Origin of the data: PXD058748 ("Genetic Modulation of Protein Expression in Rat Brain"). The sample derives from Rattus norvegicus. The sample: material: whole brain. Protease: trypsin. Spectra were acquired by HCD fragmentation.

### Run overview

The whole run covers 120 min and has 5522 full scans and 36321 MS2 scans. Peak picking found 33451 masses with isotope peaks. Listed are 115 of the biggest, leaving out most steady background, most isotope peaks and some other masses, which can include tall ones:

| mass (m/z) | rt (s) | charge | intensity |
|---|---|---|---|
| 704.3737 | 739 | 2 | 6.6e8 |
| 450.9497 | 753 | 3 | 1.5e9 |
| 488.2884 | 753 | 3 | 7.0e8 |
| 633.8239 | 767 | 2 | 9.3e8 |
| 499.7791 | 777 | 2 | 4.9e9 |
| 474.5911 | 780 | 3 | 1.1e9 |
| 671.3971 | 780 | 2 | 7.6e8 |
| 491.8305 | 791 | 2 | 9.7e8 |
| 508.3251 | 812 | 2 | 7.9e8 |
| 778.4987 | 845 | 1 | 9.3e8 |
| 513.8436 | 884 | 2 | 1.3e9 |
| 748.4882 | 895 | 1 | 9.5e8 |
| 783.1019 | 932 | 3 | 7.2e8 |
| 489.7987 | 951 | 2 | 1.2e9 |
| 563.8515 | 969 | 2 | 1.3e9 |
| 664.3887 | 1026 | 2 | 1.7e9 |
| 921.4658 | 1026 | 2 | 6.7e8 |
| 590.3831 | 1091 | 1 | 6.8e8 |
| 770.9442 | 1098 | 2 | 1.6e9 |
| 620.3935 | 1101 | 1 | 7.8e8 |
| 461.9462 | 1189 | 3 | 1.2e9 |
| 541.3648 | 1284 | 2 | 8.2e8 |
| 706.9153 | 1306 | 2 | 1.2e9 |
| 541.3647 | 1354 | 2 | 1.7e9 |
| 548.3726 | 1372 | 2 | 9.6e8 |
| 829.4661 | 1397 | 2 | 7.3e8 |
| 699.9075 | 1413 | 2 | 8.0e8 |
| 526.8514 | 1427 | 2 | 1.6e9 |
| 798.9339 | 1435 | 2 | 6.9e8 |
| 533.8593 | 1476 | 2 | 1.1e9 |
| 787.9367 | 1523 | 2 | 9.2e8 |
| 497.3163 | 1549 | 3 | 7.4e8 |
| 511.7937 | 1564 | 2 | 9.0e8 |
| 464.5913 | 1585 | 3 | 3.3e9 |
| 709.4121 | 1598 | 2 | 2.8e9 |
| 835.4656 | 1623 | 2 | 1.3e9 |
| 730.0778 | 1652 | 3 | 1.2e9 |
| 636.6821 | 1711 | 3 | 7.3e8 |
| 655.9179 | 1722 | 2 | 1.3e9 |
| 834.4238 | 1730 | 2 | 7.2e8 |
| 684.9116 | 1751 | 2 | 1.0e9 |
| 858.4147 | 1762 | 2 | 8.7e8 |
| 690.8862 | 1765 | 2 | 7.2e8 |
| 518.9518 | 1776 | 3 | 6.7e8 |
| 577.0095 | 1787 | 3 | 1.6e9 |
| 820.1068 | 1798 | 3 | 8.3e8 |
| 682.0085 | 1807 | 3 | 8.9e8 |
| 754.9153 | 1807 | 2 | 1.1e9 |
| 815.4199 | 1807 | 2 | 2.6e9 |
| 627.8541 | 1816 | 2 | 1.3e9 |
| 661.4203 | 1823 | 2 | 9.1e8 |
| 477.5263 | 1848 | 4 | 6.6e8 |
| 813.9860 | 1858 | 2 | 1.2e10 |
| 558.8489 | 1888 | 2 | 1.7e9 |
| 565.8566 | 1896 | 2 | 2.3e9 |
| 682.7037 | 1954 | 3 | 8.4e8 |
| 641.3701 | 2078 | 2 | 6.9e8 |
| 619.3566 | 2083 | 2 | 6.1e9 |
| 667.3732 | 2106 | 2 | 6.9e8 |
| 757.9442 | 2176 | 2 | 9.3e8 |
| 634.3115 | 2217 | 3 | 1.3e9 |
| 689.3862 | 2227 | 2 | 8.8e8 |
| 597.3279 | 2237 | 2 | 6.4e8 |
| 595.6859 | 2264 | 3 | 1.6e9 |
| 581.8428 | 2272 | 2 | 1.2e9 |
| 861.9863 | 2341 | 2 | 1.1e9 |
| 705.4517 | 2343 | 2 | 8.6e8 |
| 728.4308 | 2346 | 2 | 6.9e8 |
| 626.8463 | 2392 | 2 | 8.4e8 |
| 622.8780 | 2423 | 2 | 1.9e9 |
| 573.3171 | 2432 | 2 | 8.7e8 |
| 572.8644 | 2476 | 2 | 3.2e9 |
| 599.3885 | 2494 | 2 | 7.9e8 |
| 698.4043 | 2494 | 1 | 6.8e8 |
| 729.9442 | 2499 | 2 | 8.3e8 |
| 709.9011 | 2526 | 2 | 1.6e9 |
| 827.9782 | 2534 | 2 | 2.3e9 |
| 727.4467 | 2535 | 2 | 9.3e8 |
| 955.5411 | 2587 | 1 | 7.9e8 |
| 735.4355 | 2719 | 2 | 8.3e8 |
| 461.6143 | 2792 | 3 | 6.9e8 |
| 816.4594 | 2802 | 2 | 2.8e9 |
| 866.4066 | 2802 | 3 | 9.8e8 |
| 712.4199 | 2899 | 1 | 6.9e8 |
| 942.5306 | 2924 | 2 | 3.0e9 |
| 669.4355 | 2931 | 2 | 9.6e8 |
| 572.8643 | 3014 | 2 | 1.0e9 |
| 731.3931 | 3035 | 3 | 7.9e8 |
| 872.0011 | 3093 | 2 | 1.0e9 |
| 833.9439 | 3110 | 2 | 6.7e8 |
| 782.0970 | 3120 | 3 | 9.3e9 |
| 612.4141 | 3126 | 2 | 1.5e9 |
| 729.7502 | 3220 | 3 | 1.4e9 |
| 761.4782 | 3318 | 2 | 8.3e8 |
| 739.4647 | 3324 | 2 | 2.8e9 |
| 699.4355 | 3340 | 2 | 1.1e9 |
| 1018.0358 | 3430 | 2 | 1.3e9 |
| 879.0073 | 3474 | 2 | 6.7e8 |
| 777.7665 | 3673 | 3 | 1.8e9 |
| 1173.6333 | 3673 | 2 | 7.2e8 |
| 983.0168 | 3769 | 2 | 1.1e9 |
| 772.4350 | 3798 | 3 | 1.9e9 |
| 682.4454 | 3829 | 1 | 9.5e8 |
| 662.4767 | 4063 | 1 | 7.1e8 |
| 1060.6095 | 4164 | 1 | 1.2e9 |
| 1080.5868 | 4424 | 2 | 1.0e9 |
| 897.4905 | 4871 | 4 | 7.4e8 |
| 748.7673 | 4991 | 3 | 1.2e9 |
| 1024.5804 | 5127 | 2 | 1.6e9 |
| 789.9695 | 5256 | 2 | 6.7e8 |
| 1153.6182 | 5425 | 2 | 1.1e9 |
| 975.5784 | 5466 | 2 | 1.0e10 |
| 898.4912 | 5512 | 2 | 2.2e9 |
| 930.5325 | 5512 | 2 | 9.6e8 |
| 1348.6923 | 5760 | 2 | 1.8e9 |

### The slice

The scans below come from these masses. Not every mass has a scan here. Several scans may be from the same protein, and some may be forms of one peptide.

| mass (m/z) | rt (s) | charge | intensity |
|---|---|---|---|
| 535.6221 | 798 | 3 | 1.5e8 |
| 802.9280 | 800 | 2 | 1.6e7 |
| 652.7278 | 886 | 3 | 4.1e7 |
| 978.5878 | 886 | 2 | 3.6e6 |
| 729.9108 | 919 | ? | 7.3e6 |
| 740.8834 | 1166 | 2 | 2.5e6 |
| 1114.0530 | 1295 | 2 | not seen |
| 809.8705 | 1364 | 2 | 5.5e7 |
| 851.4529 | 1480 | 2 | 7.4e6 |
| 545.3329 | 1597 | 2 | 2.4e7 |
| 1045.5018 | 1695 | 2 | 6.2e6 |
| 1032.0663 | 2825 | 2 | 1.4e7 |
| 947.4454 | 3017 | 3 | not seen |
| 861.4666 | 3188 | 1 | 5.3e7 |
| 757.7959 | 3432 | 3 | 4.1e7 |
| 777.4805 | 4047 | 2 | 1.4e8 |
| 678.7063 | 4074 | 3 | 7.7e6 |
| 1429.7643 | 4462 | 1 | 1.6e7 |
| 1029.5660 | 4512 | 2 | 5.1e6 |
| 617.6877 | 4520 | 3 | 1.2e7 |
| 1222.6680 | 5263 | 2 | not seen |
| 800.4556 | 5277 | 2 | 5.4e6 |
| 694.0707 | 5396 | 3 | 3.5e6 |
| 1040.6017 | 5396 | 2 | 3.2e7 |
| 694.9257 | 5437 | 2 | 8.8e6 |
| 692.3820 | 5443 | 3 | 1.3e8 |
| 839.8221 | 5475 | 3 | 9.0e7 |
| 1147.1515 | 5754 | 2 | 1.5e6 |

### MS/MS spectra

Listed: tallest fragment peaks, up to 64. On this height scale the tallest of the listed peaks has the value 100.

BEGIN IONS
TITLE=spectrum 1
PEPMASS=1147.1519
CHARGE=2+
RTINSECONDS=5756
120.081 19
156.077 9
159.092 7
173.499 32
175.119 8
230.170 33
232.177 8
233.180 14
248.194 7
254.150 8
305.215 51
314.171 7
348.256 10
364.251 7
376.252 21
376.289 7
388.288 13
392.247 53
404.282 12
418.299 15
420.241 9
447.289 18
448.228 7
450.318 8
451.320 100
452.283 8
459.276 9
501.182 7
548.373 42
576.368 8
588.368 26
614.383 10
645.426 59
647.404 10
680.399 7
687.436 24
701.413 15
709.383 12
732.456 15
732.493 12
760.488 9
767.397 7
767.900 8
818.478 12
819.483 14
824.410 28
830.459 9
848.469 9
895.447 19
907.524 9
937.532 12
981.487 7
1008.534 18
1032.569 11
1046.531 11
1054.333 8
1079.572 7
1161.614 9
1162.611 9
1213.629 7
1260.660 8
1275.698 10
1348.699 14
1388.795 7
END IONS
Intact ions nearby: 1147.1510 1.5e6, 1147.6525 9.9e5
Peaks accounted for:
mz,ion
451.320,y1
548.373,y2
645.426,y3
732.456,y4
819.483,y5
392.247,b1
588.368,b3
687.436,b4
818.478,b5
1032.569,b7
1161.614,b8
364.251,a1
305.215,tag ion
1162.611,b8 M+1
ID: [TMTpro]-SPVVMVDEILSSSPPK[TMTpro], firm
Protein: Solute carrier family 24 member 4 (Slc24a4, A0A0G2K3S9)

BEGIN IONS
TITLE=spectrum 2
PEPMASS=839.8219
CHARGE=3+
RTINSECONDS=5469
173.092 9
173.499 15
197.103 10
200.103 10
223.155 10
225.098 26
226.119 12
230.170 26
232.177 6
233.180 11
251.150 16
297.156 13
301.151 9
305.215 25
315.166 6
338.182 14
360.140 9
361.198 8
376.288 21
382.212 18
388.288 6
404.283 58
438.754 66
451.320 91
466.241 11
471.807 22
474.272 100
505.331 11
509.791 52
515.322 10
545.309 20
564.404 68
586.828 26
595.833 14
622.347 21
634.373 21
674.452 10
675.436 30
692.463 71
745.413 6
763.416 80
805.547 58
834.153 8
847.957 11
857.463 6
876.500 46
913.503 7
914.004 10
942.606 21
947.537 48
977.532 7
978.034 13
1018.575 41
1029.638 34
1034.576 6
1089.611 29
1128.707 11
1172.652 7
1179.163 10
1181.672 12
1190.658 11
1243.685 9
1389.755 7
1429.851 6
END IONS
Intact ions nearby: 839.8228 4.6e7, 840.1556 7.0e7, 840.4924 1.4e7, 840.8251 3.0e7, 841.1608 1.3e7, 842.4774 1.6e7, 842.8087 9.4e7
Peaks accounted for:
mz,ion
451.320,y1
564.404,y2
692.463,y3
805.547,y4
942.606,y5
471.807,y5^2
1029.638,y6
515.322,y6^2
1128.707,y7
404.283,b1
505.331,b2
634.373,b3
763.416,b4
876.500,b5
947.537,b6
1018.575,b7
1089.611,b8
1190.658,b9
1389.755,b11
913.503,b15^2
977.532,b16^2
674.452,y3-H2O
675.436,y3-NH3
1172.652,b9-H2O
1243.685,b10-H2O
847.957,b14-H2O^2
376.288,a1
834.153,p-NH3^3
173.092,AT internal
197.103,SH-CO internal
200.103,AQ internal
223.155,HL-CO internal
225.098,SH internal
251.150,HL internal
297.156,QVS-H2O internal
301.151,TAQ internal
315.166,QVS internal
338.182,SHL internal
360.140,TEE internal
466.241,SHLQ internal
305.215,tag ion
914.004,b15^2 M+1
978.034,b16^2 M+1
ID: [TMTpro]-VTEELAAATAQVSHLQLK[TMTpro], firm
Protein: peptidylprolyl isomerase (Fkbp15, A0A8I6A7U0)

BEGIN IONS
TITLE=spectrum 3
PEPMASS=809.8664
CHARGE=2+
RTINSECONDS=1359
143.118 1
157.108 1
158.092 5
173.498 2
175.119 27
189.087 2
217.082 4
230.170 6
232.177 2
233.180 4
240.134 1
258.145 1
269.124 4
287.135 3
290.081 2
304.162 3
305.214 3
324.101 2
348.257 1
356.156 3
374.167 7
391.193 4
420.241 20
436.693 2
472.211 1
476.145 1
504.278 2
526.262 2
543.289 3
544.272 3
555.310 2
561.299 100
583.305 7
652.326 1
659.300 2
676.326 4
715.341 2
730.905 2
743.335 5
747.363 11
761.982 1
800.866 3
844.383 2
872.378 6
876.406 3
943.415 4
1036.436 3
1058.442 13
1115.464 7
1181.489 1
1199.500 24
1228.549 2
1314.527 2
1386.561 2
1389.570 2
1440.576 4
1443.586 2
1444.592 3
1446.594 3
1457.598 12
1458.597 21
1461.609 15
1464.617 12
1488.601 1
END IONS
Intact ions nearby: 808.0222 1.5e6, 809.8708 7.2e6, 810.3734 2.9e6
Peaks accounted for:
mz,ion
175.119,y1
304.162,y2
391.193,y3
504.278,y4
561.299,y5
676.326,y6
747.363,y7
876.406,y8
1036.436,y9
1199.500,y10
420.241,b1
583.305,b2
743.335,b3
872.378,b4
943.415,b5
1058.442,b6
1115.464,b7
1228.549,b8
157.108,y1-H2O
158.092,y1-NH3
287.135,y2-NH3
374.167,y3-NH3
543.289,y5-H2O
544.272,y5-NH3
659.300,y6-NH3
1181.489,y10-H2O
555.310,a2
715.341,a3
844.383,a4
800.866,p-H2O^2
189.087,SE-CO internal
217.082,SE internal
240.134,GLS-H2O internal
258.145,GLS internal
290.081,C[Carbamidomethyl]E internal
324.101,YC[Carbamidomethyl] internal
476.145,C[Carbamidomethyl]EAD internal
305.214,tag ion
ID: [TMTpro]-DYC[Carbamidomethyl]EADGLSER, good
Protein: Isoform L of Band 4.1-like protein 1 (Epb41l1, Q9WTP0-2) (or a close relative)

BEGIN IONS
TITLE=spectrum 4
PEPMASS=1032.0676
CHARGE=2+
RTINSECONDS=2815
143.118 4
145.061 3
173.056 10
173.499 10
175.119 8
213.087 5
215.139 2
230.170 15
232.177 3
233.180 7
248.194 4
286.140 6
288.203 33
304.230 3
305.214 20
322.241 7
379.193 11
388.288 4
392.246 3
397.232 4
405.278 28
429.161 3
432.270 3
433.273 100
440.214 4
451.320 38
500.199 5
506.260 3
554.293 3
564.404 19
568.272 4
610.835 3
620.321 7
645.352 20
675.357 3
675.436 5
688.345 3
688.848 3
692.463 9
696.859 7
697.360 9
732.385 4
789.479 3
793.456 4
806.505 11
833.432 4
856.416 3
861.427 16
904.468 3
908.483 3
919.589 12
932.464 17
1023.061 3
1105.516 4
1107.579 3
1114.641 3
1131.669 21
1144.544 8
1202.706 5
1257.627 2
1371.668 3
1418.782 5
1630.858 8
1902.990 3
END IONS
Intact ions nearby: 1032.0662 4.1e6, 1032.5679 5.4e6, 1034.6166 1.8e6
Peaks accounted for:
mz,ion
451.320,y1
564.404,y2
692.463,y3
806.505,y4
919.589,y5
1131.669,y7
1202.706,y8
1418.782,y10
1630.858,y12
433.273,b1
645.352,b3
732.385,b4
861.427,b5
932.464,b6
1144.544,b8
1257.627,b9
1371.668,b10
675.436,y3-NH3
789.479,y4-NH3
1114.641,y7-NH3
405.278,a1
833.432,a5
904.468,a6
1023.061,p-H2O^2
213.087,PD internal
429.161,PDSE internal
440.214,PDLN internal
500.199,PDSEA internal
568.272,PDLNQ internal
305.214,tag ion
ID: [TMTpro]-QPDSEAPDLNQLK[TMTpro], firm
Protein: KIAA1671 homolog (Kiaa1671, A0A8I6AS67)

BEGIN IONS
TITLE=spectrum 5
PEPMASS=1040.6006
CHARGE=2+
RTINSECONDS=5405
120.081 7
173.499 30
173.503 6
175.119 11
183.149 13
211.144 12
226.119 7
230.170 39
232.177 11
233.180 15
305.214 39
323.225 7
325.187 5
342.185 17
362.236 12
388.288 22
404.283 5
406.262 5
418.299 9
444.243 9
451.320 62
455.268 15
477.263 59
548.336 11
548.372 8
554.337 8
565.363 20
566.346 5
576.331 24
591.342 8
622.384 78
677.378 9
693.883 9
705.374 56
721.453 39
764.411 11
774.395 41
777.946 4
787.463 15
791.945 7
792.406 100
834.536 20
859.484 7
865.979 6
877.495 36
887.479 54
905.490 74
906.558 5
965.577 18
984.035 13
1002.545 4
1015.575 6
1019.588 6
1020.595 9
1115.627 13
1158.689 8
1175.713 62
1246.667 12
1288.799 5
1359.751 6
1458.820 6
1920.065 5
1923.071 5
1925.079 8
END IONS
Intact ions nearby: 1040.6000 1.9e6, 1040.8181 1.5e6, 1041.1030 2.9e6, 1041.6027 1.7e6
Peaks accounted for:
mz,ion
451.320,y1
565.363,y2
622.384,y3
721.453,y4
834.536,y5
965.577,y6
1175.713,y8
1288.799,y9
362.236,b1
477.263,b2
576.331,b3
705.374,b4
792.406,b5
905.490,b6
1002.545,b7
1115.627,b8
1246.667,b9
1359.751,b10
1458.820,b11
1158.689,y8-NH3
774.395,b5-H2O
887.479,b6-H2O
548.336,a3
677.378,a4
764.411,a5
877.495,a6
183.149,IP-CO internal
211.144,IP internal
342.185,PIM internal
455.268,IPIM internal
554.337,PIMLV internal
305.214,tag ion
ID: [TMTpro]-GDVESIPIMLVGNK[TMTpro], firm
Protein: DIRAS family GTPase 2 (Diras2, A0A8I5ZKR8)

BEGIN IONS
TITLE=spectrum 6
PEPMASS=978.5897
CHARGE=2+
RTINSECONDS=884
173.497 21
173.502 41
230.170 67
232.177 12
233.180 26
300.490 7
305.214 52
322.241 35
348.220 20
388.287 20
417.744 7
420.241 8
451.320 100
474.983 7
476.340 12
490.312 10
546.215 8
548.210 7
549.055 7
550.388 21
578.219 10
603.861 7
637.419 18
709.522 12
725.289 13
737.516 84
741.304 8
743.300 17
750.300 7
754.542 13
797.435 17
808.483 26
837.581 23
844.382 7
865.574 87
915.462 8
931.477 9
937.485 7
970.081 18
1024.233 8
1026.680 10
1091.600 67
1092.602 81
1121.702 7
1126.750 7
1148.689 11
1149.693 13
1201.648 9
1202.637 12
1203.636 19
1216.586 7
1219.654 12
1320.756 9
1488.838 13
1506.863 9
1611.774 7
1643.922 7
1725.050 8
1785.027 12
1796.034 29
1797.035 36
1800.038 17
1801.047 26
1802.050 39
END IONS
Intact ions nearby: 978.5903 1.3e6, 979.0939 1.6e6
Peaks accounted for:
mz,ion
451.320,y1
550.388,y2
637.419,y3
808.483,y5
1091.600,y8
1219.654,y9
737.516,b1
865.574,b2
1148.689,b5
1201.648,y9-H2O
1202.637,y9-NH3
1488.838,b9-NH3
709.522,a1
837.581,a2
970.081,p-NH3^2
305.214,tag ion
1092.602,y8 M+1
1149.693,b5 M+1
ID: [TMTpro]-K[TMTpro]QPGEGNSVK[TMTpro], firm
Protein: A-kinase anchor protein 7 isoforms delta and gamma (Akap7, Q6JP77)

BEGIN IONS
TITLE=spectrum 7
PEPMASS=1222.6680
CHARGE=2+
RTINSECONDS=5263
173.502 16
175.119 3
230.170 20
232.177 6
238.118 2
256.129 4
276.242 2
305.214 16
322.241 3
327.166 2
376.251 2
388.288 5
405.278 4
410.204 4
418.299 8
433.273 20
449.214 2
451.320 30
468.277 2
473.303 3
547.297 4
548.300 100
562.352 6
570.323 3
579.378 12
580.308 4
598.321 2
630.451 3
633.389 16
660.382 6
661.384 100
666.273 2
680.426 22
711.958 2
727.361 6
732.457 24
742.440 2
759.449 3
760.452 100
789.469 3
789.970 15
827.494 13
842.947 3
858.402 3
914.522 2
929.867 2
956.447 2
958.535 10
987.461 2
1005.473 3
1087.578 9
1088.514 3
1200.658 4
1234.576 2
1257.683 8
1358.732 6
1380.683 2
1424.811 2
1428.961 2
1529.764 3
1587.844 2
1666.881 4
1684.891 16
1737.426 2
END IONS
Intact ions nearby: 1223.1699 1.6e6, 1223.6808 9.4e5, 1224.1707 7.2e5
Peaks accounted for:
mz,ion
451.320,y1
579.378,y2
680.426,y3
827.494,y4
958.535,y5
1087.578,y6
1200.658,y7
1257.683,y8
1358.732,y9
1587.844,y12
1684.891,y13
842.947,y13^2
433.273,b1
548.300,b2
661.384,b3
760.452,b4
914.522,b6
562.352,y2-NH3
1666.881,y13-H2O
742.440,b4-H2O
405.278,a1
633.389,a3
732.457,a4
238.118,PGT-H2O internal
256.129,PGT internal
327.166,PGTA internal
305.214,tag ion
ID: [TMTpro]-QDLVPGTATGLEMFTQK[TMTpro], firm
Protein: Isoform L of Band 4.1-like protein 1 (Epb41l1, Q9WTP0-2) (or a close relative)

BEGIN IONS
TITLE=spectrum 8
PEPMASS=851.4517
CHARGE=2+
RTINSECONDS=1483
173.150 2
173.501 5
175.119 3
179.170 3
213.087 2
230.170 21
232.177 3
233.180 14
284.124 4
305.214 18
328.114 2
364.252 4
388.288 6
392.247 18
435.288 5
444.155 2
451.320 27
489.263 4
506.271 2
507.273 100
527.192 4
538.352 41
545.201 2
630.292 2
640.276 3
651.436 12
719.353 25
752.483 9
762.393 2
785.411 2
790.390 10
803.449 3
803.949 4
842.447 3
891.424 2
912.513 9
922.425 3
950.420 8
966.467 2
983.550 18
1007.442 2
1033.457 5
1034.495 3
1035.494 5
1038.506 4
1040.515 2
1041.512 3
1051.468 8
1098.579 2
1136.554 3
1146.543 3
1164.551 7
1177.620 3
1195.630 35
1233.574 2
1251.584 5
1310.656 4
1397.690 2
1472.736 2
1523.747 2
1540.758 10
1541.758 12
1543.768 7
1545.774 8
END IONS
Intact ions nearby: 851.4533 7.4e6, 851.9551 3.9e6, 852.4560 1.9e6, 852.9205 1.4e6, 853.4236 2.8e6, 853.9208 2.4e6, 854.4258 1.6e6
Peaks accounted for:
mz,ion
451.320,y1
538.352,y2
651.436,y3
752.483,y4
912.513,y5
983.550,y6
1098.579,y7
1195.630,y8
1310.656,y9
392.247,b1
507.273,b2
719.353,b4
790.390,b5
950.420,b6
1051.468,b7
1164.551,b8
1251.584,b9
1177.620,y8-H2O
489.263,b2-H2O
1033.457,b7-H2O
1146.543,b8-H2O
1233.574,b9-H2O
364.252,a1
762.393,a5
922.425,a6
1136.554,a8
842.447,p-H2O^2
213.087,DP internal
284.124,PDA internal
328.114,DPD internal
444.155,PDAC[Carbamidomethyl] internal
545.201,PDAC[Carbamidomethyl]T internal
305.214,tag ion
ID: [TMTpro]-SDPDAC[Carbamidomethyl]TISK[TMTpro], firm
Protein: 5-hydroxytryptamine receptor 1A (Htr1a, P19327)

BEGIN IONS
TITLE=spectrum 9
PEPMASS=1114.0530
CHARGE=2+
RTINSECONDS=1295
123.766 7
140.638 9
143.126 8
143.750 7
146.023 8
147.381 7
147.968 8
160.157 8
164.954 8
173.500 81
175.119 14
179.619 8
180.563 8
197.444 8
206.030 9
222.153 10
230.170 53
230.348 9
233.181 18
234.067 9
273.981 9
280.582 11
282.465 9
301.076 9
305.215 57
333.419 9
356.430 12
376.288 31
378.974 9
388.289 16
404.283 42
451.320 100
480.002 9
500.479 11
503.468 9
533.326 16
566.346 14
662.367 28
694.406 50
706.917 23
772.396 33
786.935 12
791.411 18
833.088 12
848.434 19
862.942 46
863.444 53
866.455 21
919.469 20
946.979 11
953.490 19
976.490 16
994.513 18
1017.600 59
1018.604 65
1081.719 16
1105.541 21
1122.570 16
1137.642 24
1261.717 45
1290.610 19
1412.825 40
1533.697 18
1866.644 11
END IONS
Peaks accounted for:
mz,ion
451.320,y1
566.346,y2
694.406,y4
866.455,y6
994.513,y8
1122.570,y10
404.283,b1
533.326,b2
662.367,b3
791.411,b4
848.434,b5
919.469,b6
976.490,b7
1105.541,b8
1290.610,b11
1533.697,b14
376.288,a1
305.215,tag ion
ID: [TMTpro]-VEEEGAGEGAGAGDGADK[TMTpro], firm
Protein: G protein-activated inward rectifier potassium channel 3 (Kcnj9, Q63511)

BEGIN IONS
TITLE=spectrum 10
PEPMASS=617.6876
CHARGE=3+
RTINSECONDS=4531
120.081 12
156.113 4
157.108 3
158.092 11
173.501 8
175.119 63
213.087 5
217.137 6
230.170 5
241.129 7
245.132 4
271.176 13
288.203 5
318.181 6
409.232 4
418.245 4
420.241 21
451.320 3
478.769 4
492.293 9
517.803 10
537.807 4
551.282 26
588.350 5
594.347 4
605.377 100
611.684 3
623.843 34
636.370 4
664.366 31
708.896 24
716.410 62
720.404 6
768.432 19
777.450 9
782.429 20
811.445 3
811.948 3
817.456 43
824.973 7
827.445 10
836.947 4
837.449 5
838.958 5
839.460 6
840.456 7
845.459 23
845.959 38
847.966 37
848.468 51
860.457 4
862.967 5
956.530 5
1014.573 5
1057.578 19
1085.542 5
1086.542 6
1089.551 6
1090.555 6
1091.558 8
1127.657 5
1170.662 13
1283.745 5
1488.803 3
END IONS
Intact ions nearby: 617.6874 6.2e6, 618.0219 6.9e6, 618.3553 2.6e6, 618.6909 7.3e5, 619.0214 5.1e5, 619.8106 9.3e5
Peaks accounted for:
mz,ion
175.119,y1
288.203,y2
492.293,y4
605.377,y5
720.404,y6
817.456,y7
409.232,y7^2
537.807,y9^2
594.347,y10^2
716.410,y12^2
420.241,b1
551.282,b2
664.366,b3
777.450,b4
517.803,b6^2
623.843,b8^2
708.896,b10^2
782.429,b11^2
157.108,y1-H2O
158.092,y1-NH3
271.176,y2-NH3
418.245,y3-NH3
588.350,y5-NH3
956.530,y8-NH3
478.769,y8-NH3^2
1057.578,y9-NH3
1170.662,y10-NH3
1283.745,y11-NH3
636.370,a3
611.684,p-H2O^3
213.087,PD internal
217.137,MI-CO internal
245.132,MI internal
318.181,IGF internal
120.081,immonium F
ID: [TMTpro]-DMIITRPDIGFLR, firm
Protein: Clavesin-1 (Clvs1, A6JFQ6)

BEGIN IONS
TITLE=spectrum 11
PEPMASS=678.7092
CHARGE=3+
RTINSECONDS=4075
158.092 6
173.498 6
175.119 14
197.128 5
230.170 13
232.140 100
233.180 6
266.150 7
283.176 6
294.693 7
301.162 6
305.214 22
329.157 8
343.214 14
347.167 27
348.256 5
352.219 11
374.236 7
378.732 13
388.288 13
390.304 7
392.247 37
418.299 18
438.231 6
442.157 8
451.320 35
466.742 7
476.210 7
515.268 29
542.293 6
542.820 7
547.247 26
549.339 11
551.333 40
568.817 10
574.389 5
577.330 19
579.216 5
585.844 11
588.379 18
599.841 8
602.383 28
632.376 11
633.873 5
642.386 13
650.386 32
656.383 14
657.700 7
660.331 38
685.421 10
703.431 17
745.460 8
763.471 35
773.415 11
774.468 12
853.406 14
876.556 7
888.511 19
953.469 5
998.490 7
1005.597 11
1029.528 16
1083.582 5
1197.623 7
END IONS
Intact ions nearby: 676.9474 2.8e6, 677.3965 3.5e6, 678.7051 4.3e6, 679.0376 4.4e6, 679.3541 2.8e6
Peaks accounted for:
mz,ion
451.320,y1
588.379,y2
294.693,y2^2
438.231,y5^2
466.742,y6^2
1029.528,y7
515.268,y7^2
418.299,b1
549.339,b2
650.386,b3
763.471,b4
876.556,b5
1005.597,b6
632.376,b3-H2O
745.460,b4-H2O
390.304,a1
442.157,PGGDD internal
579.216,PGGDDH internal
305.214,tag ion
ID: [TMTpro]-IMTLIEPGGDDHK[TMTpro], firm
Protein: Rap associating with DIL domain (Radil, A0A8I5ZWZ1)

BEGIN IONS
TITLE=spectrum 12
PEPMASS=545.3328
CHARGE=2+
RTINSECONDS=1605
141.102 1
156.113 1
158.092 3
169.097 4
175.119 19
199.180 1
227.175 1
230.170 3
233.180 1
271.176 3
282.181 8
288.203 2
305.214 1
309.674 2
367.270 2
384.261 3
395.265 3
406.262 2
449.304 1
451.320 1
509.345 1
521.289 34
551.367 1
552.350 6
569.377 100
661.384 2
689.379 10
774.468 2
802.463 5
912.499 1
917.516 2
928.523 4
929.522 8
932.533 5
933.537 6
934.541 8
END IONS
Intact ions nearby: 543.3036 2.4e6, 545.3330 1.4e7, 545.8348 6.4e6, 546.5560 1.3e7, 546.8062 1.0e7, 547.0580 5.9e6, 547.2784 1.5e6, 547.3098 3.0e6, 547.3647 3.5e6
Peaks accounted for:
mz,ion
175.119,y1
288.203,y2
569.377,y5
406.262,b1
521.289,b2
689.379,b4
802.463,b5
158.092,y1-NH3
271.176,y2-NH3
384.261,y3-NH3
552.350,y5-NH3
661.384,a4
774.468,a5
141.102,PA-CO internal
169.097,PA internal
199.180,LL-CO internal
227.175,LL internal
282.181,PAL internal
395.265,PALL internal
305.214,tag ion
ID: [TMTpro]-TDPALLR, firm
Protein: NAD(+) hydrolase SARM1 (Sarm1, D3ZUM2)

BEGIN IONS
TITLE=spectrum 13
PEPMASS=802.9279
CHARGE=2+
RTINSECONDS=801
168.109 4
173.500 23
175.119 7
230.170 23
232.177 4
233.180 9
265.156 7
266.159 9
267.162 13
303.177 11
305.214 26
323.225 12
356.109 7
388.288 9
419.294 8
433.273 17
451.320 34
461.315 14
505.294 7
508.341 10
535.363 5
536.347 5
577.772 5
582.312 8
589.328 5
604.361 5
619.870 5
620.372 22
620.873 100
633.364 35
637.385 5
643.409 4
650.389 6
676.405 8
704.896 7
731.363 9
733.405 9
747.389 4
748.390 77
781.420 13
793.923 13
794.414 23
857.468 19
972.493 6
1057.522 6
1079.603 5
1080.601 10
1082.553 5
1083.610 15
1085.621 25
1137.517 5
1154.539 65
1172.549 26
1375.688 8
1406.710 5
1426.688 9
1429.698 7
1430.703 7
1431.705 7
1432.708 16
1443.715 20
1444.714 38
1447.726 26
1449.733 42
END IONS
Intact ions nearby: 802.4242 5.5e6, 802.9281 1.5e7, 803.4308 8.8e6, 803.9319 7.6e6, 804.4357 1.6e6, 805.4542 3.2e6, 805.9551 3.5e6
Peaks accounted for:
mz,ion
451.320,y1
857.468,y5
972.493,y6
461.315,b1
633.364,b3
748.390,b4
1154.539,b8
577.772,b8^2
731.363,b4-NH3
1137.517,b8-NH3
793.923,p-H2O^2
794.414,p-NH3^2
305.214,tag ion
ID: [TMTpro]-RGDDSFGDK[TMTpro], good
Protein: Eukaryotic translation initiation factor 4B (Eif4b, Q5RKG9)

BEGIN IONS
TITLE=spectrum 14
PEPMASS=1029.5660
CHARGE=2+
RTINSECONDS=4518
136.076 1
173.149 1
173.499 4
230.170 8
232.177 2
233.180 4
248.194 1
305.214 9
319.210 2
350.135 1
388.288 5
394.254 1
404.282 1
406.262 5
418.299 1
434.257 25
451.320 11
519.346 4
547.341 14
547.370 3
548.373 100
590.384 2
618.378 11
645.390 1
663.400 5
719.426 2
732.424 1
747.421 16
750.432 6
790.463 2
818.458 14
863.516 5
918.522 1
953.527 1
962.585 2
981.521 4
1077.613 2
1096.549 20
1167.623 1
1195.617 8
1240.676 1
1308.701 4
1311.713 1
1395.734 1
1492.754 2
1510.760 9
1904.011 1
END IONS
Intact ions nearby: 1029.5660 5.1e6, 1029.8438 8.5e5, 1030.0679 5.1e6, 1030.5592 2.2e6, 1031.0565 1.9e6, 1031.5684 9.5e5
Peaks accounted for:
mz,ion
451.320,y1
548.373,y2
663.400,y3
750.432,y4
863.516,y5
962.585,y6
1077.613,y7
1240.676,y8
1311.713,y9
434.257,b1
547.341,b2
618.378,b3
747.421,b4
818.458,b5
981.521,b6
1096.549,b7
1195.617,b8
1308.701,b9
1395.734,b10
1510.760,b11
645.390,y3-H2O
732.424,y4-H2O
1492.754,b11-H2O
406.262,a1
519.346,a2
590.384,a3
719.426,a4
790.463,a5
953.527,a6
1167.623,a8
350.135,AYD internal
136.076,immonium Y
305.214,tag ion
ID: [TMTpro]-EIAEAYDVLSDPK[TMTpro], firm
Protein: DnaJ heat shock protein family (Hsp40) member B5 (Dnajb5, A0A0G2K9H9)

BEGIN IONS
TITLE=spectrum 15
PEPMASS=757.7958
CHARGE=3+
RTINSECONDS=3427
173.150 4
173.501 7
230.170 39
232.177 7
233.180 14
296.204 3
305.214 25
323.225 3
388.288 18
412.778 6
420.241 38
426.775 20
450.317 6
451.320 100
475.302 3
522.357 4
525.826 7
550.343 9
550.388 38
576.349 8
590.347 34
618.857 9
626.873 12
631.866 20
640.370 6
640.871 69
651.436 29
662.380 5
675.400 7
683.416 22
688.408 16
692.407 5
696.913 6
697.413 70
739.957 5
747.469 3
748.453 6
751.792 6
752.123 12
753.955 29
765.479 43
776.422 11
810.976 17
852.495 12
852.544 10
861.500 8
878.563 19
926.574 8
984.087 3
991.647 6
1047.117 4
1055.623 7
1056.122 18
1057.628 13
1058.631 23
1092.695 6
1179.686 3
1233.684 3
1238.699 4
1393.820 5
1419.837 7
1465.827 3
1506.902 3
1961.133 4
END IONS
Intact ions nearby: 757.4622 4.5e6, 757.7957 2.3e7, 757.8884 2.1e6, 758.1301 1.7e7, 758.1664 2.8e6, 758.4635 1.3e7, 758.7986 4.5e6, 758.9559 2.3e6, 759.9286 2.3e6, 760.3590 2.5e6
Peaks accounted for:
mz,ion
451.320,y1
550.388,y2
651.436,y3
765.479,y4
878.563,y5
991.647,y6
1092.695,y7
1419.837,y10
926.574,y11^2
420.241,b1
852.544,b2
426.775,b2^2
475.302,b3^2
525.826,b4^2
1179.686,b5
590.347,b5^2
640.871,b6^2
1393.820,b7
697.413,b7^2
1506.902,b8
753.955,b8^2
810.976,b9^2
861.500,b10^2
747.469,y4-H2O
748.453,y4-NH3
631.866,b6-H2O^2
688.408,b7-H2O^2
852.495,b10-H2O^2
751.792,p-H2O^3
752.123,p-NH3^3
305.214,tag ion
ID: [TMTpro]-DK[TMTpro]PTETLLNTVK[TMTpro], firm
Protein: Spermatid perinuclear RNA-binding protein (Strbp, Q9JKU6)

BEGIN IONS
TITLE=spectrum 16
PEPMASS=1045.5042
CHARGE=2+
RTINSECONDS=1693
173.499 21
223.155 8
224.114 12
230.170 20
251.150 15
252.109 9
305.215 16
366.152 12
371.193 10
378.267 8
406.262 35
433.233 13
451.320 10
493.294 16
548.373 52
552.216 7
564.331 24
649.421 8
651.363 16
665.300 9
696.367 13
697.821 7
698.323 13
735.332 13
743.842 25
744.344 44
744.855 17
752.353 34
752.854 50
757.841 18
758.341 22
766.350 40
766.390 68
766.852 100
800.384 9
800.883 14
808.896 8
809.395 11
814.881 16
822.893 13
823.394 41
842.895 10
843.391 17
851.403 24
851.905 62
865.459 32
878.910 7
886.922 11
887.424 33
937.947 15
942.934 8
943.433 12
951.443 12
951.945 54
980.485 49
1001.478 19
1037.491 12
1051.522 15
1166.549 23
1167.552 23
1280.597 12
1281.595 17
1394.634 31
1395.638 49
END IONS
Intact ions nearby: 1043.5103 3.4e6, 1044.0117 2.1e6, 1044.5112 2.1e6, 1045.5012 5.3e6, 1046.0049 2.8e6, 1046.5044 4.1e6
Peaks accounted for:
mz,ion
696.367,y7
406.262,b1
493.294,b2
564.331,b3
651.363,b4
766.390,b5
865.459,b6
980.485,b7
1051.522,b8
1166.549,b9
1280.597,b10
1394.634,b11
766.350,b12^2
822.893,b13^2
851.403,b14^2
886.922,b15^2
951.443,b16^2
371.193,y4-H2O
757.841,b12-NH3^2
842.895,b14-NH3^2
942.934,b16-NH3^2
378.267,a1
366.152,NNH internal
305.215,tag ion
758.341,b12-NH3^2 M+1
843.391,b14-NH3^2 M+1
943.433,b16-NH3^2 M+1
1167.552,b9 M+1
1281.595,b10 M+1
1395.638,b11 M+1
ID: [TMTpro]-TSASDVDADNNHLGAEVA, firm
Protein: Semaphorin-4A (Sema4a, A6J676)

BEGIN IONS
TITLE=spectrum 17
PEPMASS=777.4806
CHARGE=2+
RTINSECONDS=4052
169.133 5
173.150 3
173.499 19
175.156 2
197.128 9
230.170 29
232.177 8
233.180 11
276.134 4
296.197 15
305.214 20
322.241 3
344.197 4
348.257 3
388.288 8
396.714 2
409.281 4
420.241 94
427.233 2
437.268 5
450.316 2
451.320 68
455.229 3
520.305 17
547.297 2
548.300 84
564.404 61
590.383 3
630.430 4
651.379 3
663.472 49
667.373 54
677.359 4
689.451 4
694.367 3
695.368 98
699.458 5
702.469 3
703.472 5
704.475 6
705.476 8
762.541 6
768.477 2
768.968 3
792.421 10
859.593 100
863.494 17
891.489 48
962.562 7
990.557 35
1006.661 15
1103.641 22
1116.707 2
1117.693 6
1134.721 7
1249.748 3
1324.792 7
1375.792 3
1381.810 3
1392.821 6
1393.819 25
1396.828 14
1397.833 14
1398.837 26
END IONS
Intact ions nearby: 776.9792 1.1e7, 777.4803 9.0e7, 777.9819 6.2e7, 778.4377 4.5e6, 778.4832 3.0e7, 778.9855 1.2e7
Peaks accounted for:
mz,ion
451.320,y1
564.404,y2
663.472,y3
762.541,y4
859.593,y5
1006.661,y6
1134.721,y7
420.241,b1
548.300,b2
695.368,b3
792.421,b4
891.489,b5
990.557,b6
1103.641,b7
1117.693,y7-NH3
677.359,b3-H2O
520.305,a2
667.373,a3
863.494,a5
962.562,a6
768.477,p-H2O^2
768.968,p-NH3^2
169.133,PV-CO internal
197.128,PV internal
276.134,QF internal
296.197,PVV internal
344.197,FPV internal
409.281,PVVL internal
305.214,tag ion
ID: [TMTpro]-DQFPVVLK[TMTpro], firm
Protein: Isoform L of Band 4.1-like protein 1 (Epb41l1, Q9WTP0-2) (or a close relative)

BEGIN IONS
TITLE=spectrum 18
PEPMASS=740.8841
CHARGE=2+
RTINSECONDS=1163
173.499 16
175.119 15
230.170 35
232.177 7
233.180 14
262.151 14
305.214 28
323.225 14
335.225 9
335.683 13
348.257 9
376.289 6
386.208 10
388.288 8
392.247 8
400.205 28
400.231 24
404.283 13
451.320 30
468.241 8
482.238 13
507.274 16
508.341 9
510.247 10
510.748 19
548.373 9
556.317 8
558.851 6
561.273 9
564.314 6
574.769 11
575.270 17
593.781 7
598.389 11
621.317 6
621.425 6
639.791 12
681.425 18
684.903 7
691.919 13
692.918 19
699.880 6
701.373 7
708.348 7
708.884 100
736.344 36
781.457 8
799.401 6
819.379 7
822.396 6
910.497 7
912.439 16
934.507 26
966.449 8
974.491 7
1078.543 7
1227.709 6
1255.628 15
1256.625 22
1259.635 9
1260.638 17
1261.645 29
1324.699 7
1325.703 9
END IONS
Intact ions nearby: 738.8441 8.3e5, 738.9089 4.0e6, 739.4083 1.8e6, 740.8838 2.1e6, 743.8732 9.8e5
Peaks accounted for:
mz,ion
451.320,y1
598.389,y2
974.491,y5
392.247,b1
507.274,b2
621.317,b3
736.344,b4
681.425,y3-CH4SO
910.497,y5-CH4SO
819.379,b5-CH4SO
966.449,b6-CH4SO
708.348,a4
708.884,p-CH4SO^2
305.214,tag ion
ID: [TMTpro]-SDNDM[Oxidation]FK[TMTpro], good
Protein: Rab GTPase-binding effector protein 1 (Rabep1, O35550)

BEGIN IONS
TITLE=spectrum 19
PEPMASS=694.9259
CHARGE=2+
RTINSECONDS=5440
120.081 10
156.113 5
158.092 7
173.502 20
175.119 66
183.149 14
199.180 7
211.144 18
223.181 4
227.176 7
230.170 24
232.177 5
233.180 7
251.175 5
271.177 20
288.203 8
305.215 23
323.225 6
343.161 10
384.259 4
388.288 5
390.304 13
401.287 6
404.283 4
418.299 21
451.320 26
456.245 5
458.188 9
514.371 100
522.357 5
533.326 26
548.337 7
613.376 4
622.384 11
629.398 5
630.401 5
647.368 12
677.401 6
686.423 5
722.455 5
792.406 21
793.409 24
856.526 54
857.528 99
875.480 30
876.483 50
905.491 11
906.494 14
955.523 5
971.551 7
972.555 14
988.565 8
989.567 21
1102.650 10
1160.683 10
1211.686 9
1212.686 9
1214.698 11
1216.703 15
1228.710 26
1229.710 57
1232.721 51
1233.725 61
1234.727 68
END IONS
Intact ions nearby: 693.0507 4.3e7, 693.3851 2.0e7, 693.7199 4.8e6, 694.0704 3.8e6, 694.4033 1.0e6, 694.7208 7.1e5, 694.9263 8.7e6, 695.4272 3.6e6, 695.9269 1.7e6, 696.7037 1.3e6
Peaks accounted for:
mz,ion
175.119,y1
288.203,y2
401.287,y3
514.371,y4
629.398,y5
856.526,y8
971.551,y9
418.299,b1
533.326,b2
647.368,b4
875.480,b6
988.565,b7
158.092,y1-NH3
271.177,y2-NH3
384.259,y3-NH3
390.304,a1
343.161,DGGL internal
305.215,tag ion
ID: [TMTpro]-LDGGLDLLLR, firm
Protein: NAD(+) hydrolase SARM1 (Sarm1, D3ZUM2)

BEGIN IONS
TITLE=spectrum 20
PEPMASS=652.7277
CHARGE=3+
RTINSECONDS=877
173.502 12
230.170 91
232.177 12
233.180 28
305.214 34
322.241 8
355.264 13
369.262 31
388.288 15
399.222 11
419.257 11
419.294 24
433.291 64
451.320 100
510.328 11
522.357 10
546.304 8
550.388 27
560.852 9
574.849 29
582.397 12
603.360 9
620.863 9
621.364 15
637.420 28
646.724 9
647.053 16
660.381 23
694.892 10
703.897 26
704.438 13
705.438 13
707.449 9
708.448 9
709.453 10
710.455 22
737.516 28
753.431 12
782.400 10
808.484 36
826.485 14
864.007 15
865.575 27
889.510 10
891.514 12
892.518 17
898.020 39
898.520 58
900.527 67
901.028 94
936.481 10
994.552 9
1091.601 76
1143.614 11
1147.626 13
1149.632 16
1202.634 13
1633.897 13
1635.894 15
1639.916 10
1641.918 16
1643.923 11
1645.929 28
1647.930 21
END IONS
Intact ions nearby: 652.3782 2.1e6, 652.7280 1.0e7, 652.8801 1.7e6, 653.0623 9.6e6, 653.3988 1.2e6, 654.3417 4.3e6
The same neutral mass as scan 6, in a different charge state and at about the same time. Recurring here: scan 6's b1, b2, y1, y2, y3, y5 and y8.
Peaks accounted for:
mz,ion
451.320,y1
550.388,y2
637.420,y3
808.484,y5
994.552,y7
1091.601,y8
546.304,y8^2
737.516,b1
369.262,b1^2
865.575,b2
433.291,b2^2
510.328,b4^2
574.849,b5^2
603.360,b6^2
660.381,b7^2
703.897,b8^2
753.431,b9^2
1202.634,y9-NH3
694.892,b8-H2O^2
646.724,p-H2O^3
647.053,p-NH3^3
305.214,tag ion
ID: [TMTpro]-K[TMTpro]QPGEGNSVK[TMTpro], firm
Protein: A-kinase anchor protein 7 isoforms delta and gamma (Akap7, Q6JP77)

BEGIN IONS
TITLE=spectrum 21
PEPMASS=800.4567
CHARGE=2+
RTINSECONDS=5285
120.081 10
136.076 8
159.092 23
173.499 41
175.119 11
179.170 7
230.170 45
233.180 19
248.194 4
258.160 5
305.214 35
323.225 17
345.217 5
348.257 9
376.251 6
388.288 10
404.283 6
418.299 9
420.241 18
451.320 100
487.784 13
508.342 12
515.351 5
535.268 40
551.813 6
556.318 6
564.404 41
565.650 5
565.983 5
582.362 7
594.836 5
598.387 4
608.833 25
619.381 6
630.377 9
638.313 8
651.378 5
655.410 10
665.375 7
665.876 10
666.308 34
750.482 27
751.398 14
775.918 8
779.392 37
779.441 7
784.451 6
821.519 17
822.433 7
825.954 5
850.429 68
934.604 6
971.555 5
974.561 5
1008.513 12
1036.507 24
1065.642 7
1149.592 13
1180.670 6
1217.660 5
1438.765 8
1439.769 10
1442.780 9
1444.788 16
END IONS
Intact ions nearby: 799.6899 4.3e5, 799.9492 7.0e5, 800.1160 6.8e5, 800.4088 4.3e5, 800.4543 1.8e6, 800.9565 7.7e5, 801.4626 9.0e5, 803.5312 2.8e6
Peaks accounted for:
mz,ion
451.320,y1
564.404,y2
750.482,y3
821.519,y4
934.604,y5
1065.642,y6
1180.670,y7
420.241,b1
535.268,b2
666.308,b3
779.392,b4
850.429,b5
1036.507,b6
1149.592,b7
638.313,a3
751.398,a4
822.433,a5
1008.513,a6
159.092,immonium W
305.214,tag ion
ID: [TMTpro]-DDMLAWIK[TMTpro], firm
Protein: Rho GTPase-activating protein 21 (Arhgap21, A0A8I6GDA1)

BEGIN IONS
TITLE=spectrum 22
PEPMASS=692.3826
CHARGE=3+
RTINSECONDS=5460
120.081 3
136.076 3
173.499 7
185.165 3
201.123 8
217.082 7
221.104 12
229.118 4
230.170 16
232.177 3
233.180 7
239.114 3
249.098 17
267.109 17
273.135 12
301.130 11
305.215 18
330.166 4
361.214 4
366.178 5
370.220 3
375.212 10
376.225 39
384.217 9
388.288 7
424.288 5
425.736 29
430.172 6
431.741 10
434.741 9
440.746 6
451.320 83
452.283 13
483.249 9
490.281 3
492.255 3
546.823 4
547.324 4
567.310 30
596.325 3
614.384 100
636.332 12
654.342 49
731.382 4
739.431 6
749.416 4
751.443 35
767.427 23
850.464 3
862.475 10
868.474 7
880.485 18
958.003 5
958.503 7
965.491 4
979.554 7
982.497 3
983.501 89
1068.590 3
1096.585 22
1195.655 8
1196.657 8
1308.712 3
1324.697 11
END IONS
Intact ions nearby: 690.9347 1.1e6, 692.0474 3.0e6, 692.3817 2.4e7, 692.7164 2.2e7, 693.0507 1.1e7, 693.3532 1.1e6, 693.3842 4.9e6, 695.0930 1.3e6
Peaks accounted for:
mz,ion
451.320,y1
614.384,y2
751.443,y3
376.225,y3^2
880.485,y4
440.746,y4^2
979.554,y5
490.281,y5^2
546.823,y6^2
1308.712,y8
452.283,b1
567.310,b2
654.342,b3
767.427,b4
868.474,b5
983.501,b6
1096.585,b7
1195.655,b8
1324.697,b9
731.382,b10^2
862.475,y4-H2O
431.741,y4-H2O^2
636.332,b3-H2O
749.416,b4-H2O
850.464,b5-H2O
965.491,b6-H2O
424.288,a1
739.431,a4
1068.590,a7
201.123,SL internal
217.082,TD internal
229.118,DL internal
239.114,EH-CO internal
249.098,EH-H2O internal
267.109,EH internal
273.135,HY-CO internal
301.130,HY internal
330.166,LTD internal
366.178,VEH internal
430.172,EHY internal
120.081,immonium F
136.076,immonium Y
305.215,tag ion
547.324,y6^2 M+1
1196.657,b8 M+1
ID: [TMTpro]-FDSLTDLVEHYK[TMTpro], firm
Protein: Tyrosine-protein phosphatase non-receptor type 11 (Ptpn11, P41499)

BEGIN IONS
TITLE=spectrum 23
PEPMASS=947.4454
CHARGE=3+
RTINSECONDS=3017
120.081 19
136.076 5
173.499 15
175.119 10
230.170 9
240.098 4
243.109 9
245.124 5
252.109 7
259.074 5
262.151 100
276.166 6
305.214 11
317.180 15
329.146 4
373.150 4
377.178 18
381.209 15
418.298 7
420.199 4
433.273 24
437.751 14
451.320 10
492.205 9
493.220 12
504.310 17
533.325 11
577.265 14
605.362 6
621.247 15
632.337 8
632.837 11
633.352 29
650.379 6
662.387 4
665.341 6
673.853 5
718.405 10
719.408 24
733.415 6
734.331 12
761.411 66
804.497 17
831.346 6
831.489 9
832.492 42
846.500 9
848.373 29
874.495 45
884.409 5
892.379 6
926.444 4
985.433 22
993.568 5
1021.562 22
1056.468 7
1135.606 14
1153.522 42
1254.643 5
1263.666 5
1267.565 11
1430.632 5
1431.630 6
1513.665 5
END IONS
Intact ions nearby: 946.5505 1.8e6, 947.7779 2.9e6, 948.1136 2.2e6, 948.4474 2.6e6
Peaks accounted for:
mz,ion
175.119,y1
262.151,y2
377.178,y3
492.205,y4
621.247,y5
734.331,y6
848.373,y7
985.433,y8
493.220,y8^2
1056.468,y9
1153.522,y10
577.265,y10^2
1267.565,y11
1430.632,y12
433.273,b1
504.310,b2
633.352,b3
761.411,b4
874.495,b5
1021.562,b6
1135.606,b7
1263.666,b8
245.124,y2-NH3
831.346,y7-NH3
1513.665,y13-CH4SO
605.362,a3
733.415,a4
846.500,a5
993.568,a6
243.109,NQ internal
252.109,HN internal
329.146,AEQ internal
420.199,NPAH internal
120.081,immonium F
136.076,immonium Y
305.214,tag ion
1431.630,y12 M+1
ID: [TMTpro]-QAEQLFNQM[Oxidation]YNPAHNIEDDSR, firm
Protein: Cytomatrix protein p110, isoform CRA_a (Cmbp, A6KML2)

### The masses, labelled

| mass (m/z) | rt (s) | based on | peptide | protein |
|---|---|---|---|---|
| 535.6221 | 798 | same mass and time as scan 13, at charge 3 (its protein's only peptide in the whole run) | [TMTpro]-RGDDSFGDK[TMTpro] | Eif4b (rests on one peptide) |
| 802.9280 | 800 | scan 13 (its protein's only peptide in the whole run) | [TMTpro]-RGDDSFGDK[TMTpro] | Eif4b (rests on one peptide) |
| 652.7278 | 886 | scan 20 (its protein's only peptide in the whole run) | [TMTpro]-K[TMTpro]QPGEGNSVK[TMTpro] | Akap7 (rests on one peptide) |
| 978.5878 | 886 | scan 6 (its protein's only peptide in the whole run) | [TMTpro]-K[TMTpro]QPGEGNSVK[TMTpro] | Akap7 (rests on one peptide) |
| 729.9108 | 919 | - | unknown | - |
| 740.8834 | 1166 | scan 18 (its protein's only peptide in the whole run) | [TMTpro]-SDNDM[Oxidation]FK[TMTpro] | Rabep1 (rests on one peptide) |
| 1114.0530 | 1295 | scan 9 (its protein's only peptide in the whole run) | [TMTpro]-VEEEGAGEGAGAGDGADK[TMTpro] | Kcnj9 (rests on one peptide) |
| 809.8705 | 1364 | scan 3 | [TMTpro]-DYC[Carbamidomethyl]EADGLSER | Epb41l1 (or a close relative) |
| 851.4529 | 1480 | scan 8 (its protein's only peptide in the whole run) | [TMTpro]-SDPDAC[Carbamidomethyl]TISK[TMTpro] | Htr1a (rests on one peptide) |
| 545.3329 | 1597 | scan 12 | [TMTpro]-TDPALLR | Sarm1 |
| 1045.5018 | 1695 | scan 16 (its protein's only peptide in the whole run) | [TMTpro]-TSASDVDADNNHLGAEVA | Sema4a (rests on one peptide) |
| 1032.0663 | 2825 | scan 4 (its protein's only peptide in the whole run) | [TMTpro]-QPDSEAPDLNQLK[TMTpro] | KIAA1671 homolog (A0A8I6AS67) (rests on one peptide) |
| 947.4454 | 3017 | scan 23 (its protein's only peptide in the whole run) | [TMTpro]-QAEQLFNQM[Oxidation]YNPAHNIEDDSR | Cmbp (rests on one peptide) |
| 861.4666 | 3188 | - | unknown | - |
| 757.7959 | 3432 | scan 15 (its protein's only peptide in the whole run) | [TMTpro]-DK[TMTpro]PTETLLNTVK[TMTpro] | Strbp (rests on one peptide) |
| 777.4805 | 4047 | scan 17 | [TMTpro]-DQFPVVLK[TMTpro] | Epb41l1 (or a close relative) |
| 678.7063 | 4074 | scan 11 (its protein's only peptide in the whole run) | [TMTpro]-IMTLIEPGGDDHK[TMTpro] | Radil (rests on one peptide) |
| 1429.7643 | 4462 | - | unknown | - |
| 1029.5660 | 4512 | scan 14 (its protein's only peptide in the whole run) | [TMTpro]-EIAEAYDVLSDPK[TMTpro] | Dnajb5 (rests on one peptide) |
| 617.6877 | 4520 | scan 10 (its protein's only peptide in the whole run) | [TMTpro]-DMIITRPDIGFLR | Clvs1 (rests on one peptide) |
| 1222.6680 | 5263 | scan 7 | [TMTpro]-QDLVPGTATGLEMFTQK[TMTpro] | Epb41l1 (or a close relative) |
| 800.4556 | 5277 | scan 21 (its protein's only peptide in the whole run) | [TMTpro]-DDMLAWIK[TMTpro] | Arhgap21 (rests on one peptide) |
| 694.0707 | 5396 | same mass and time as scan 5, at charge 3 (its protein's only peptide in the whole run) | [TMTpro]-GDVESIPIMLVGNK[TMTpro] | Diras2 (rests on one peptide) |
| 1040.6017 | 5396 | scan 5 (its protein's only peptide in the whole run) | [TMTpro]-GDVESIPIMLVGNK[TMTpro] | Diras2 (rests on one peptide) |
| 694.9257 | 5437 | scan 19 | [TMTpro]-LDGGLDLLLR | Sarm1 |
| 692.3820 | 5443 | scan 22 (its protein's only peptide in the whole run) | [TMTpro]-FDSLTDLVEHYK[TMTpro] | Ptpn11 (rests on one peptide) |
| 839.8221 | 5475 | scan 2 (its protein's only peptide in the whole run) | [TMTpro]-VTEELAAATAQVSHLQLK[TMTpro] | Fkbp15 (rests on one peptide) |
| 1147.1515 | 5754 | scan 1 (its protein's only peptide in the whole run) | [TMTpro]-SPVVMVDEILSSSPPK[TMTpro] | Slc24a4 (rests on one peptide) |

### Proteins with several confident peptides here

- Scans 3, 7 and 17: 3 peptides of Isoform L of Band 4.1-like protein 1 (Epb41l1, Q9WTP0-2). These scans cover residues 67-77, 566-582 and 1022-1029 of its 1551 residues. Each could also come from a close relative.
- Scans 12 and 19: 2 peptides of NAD(+) hydrolase SARM1 (Sarm1, D3ZUM2). These scans cover residues 122-131 and 218-224 of its 724 residues.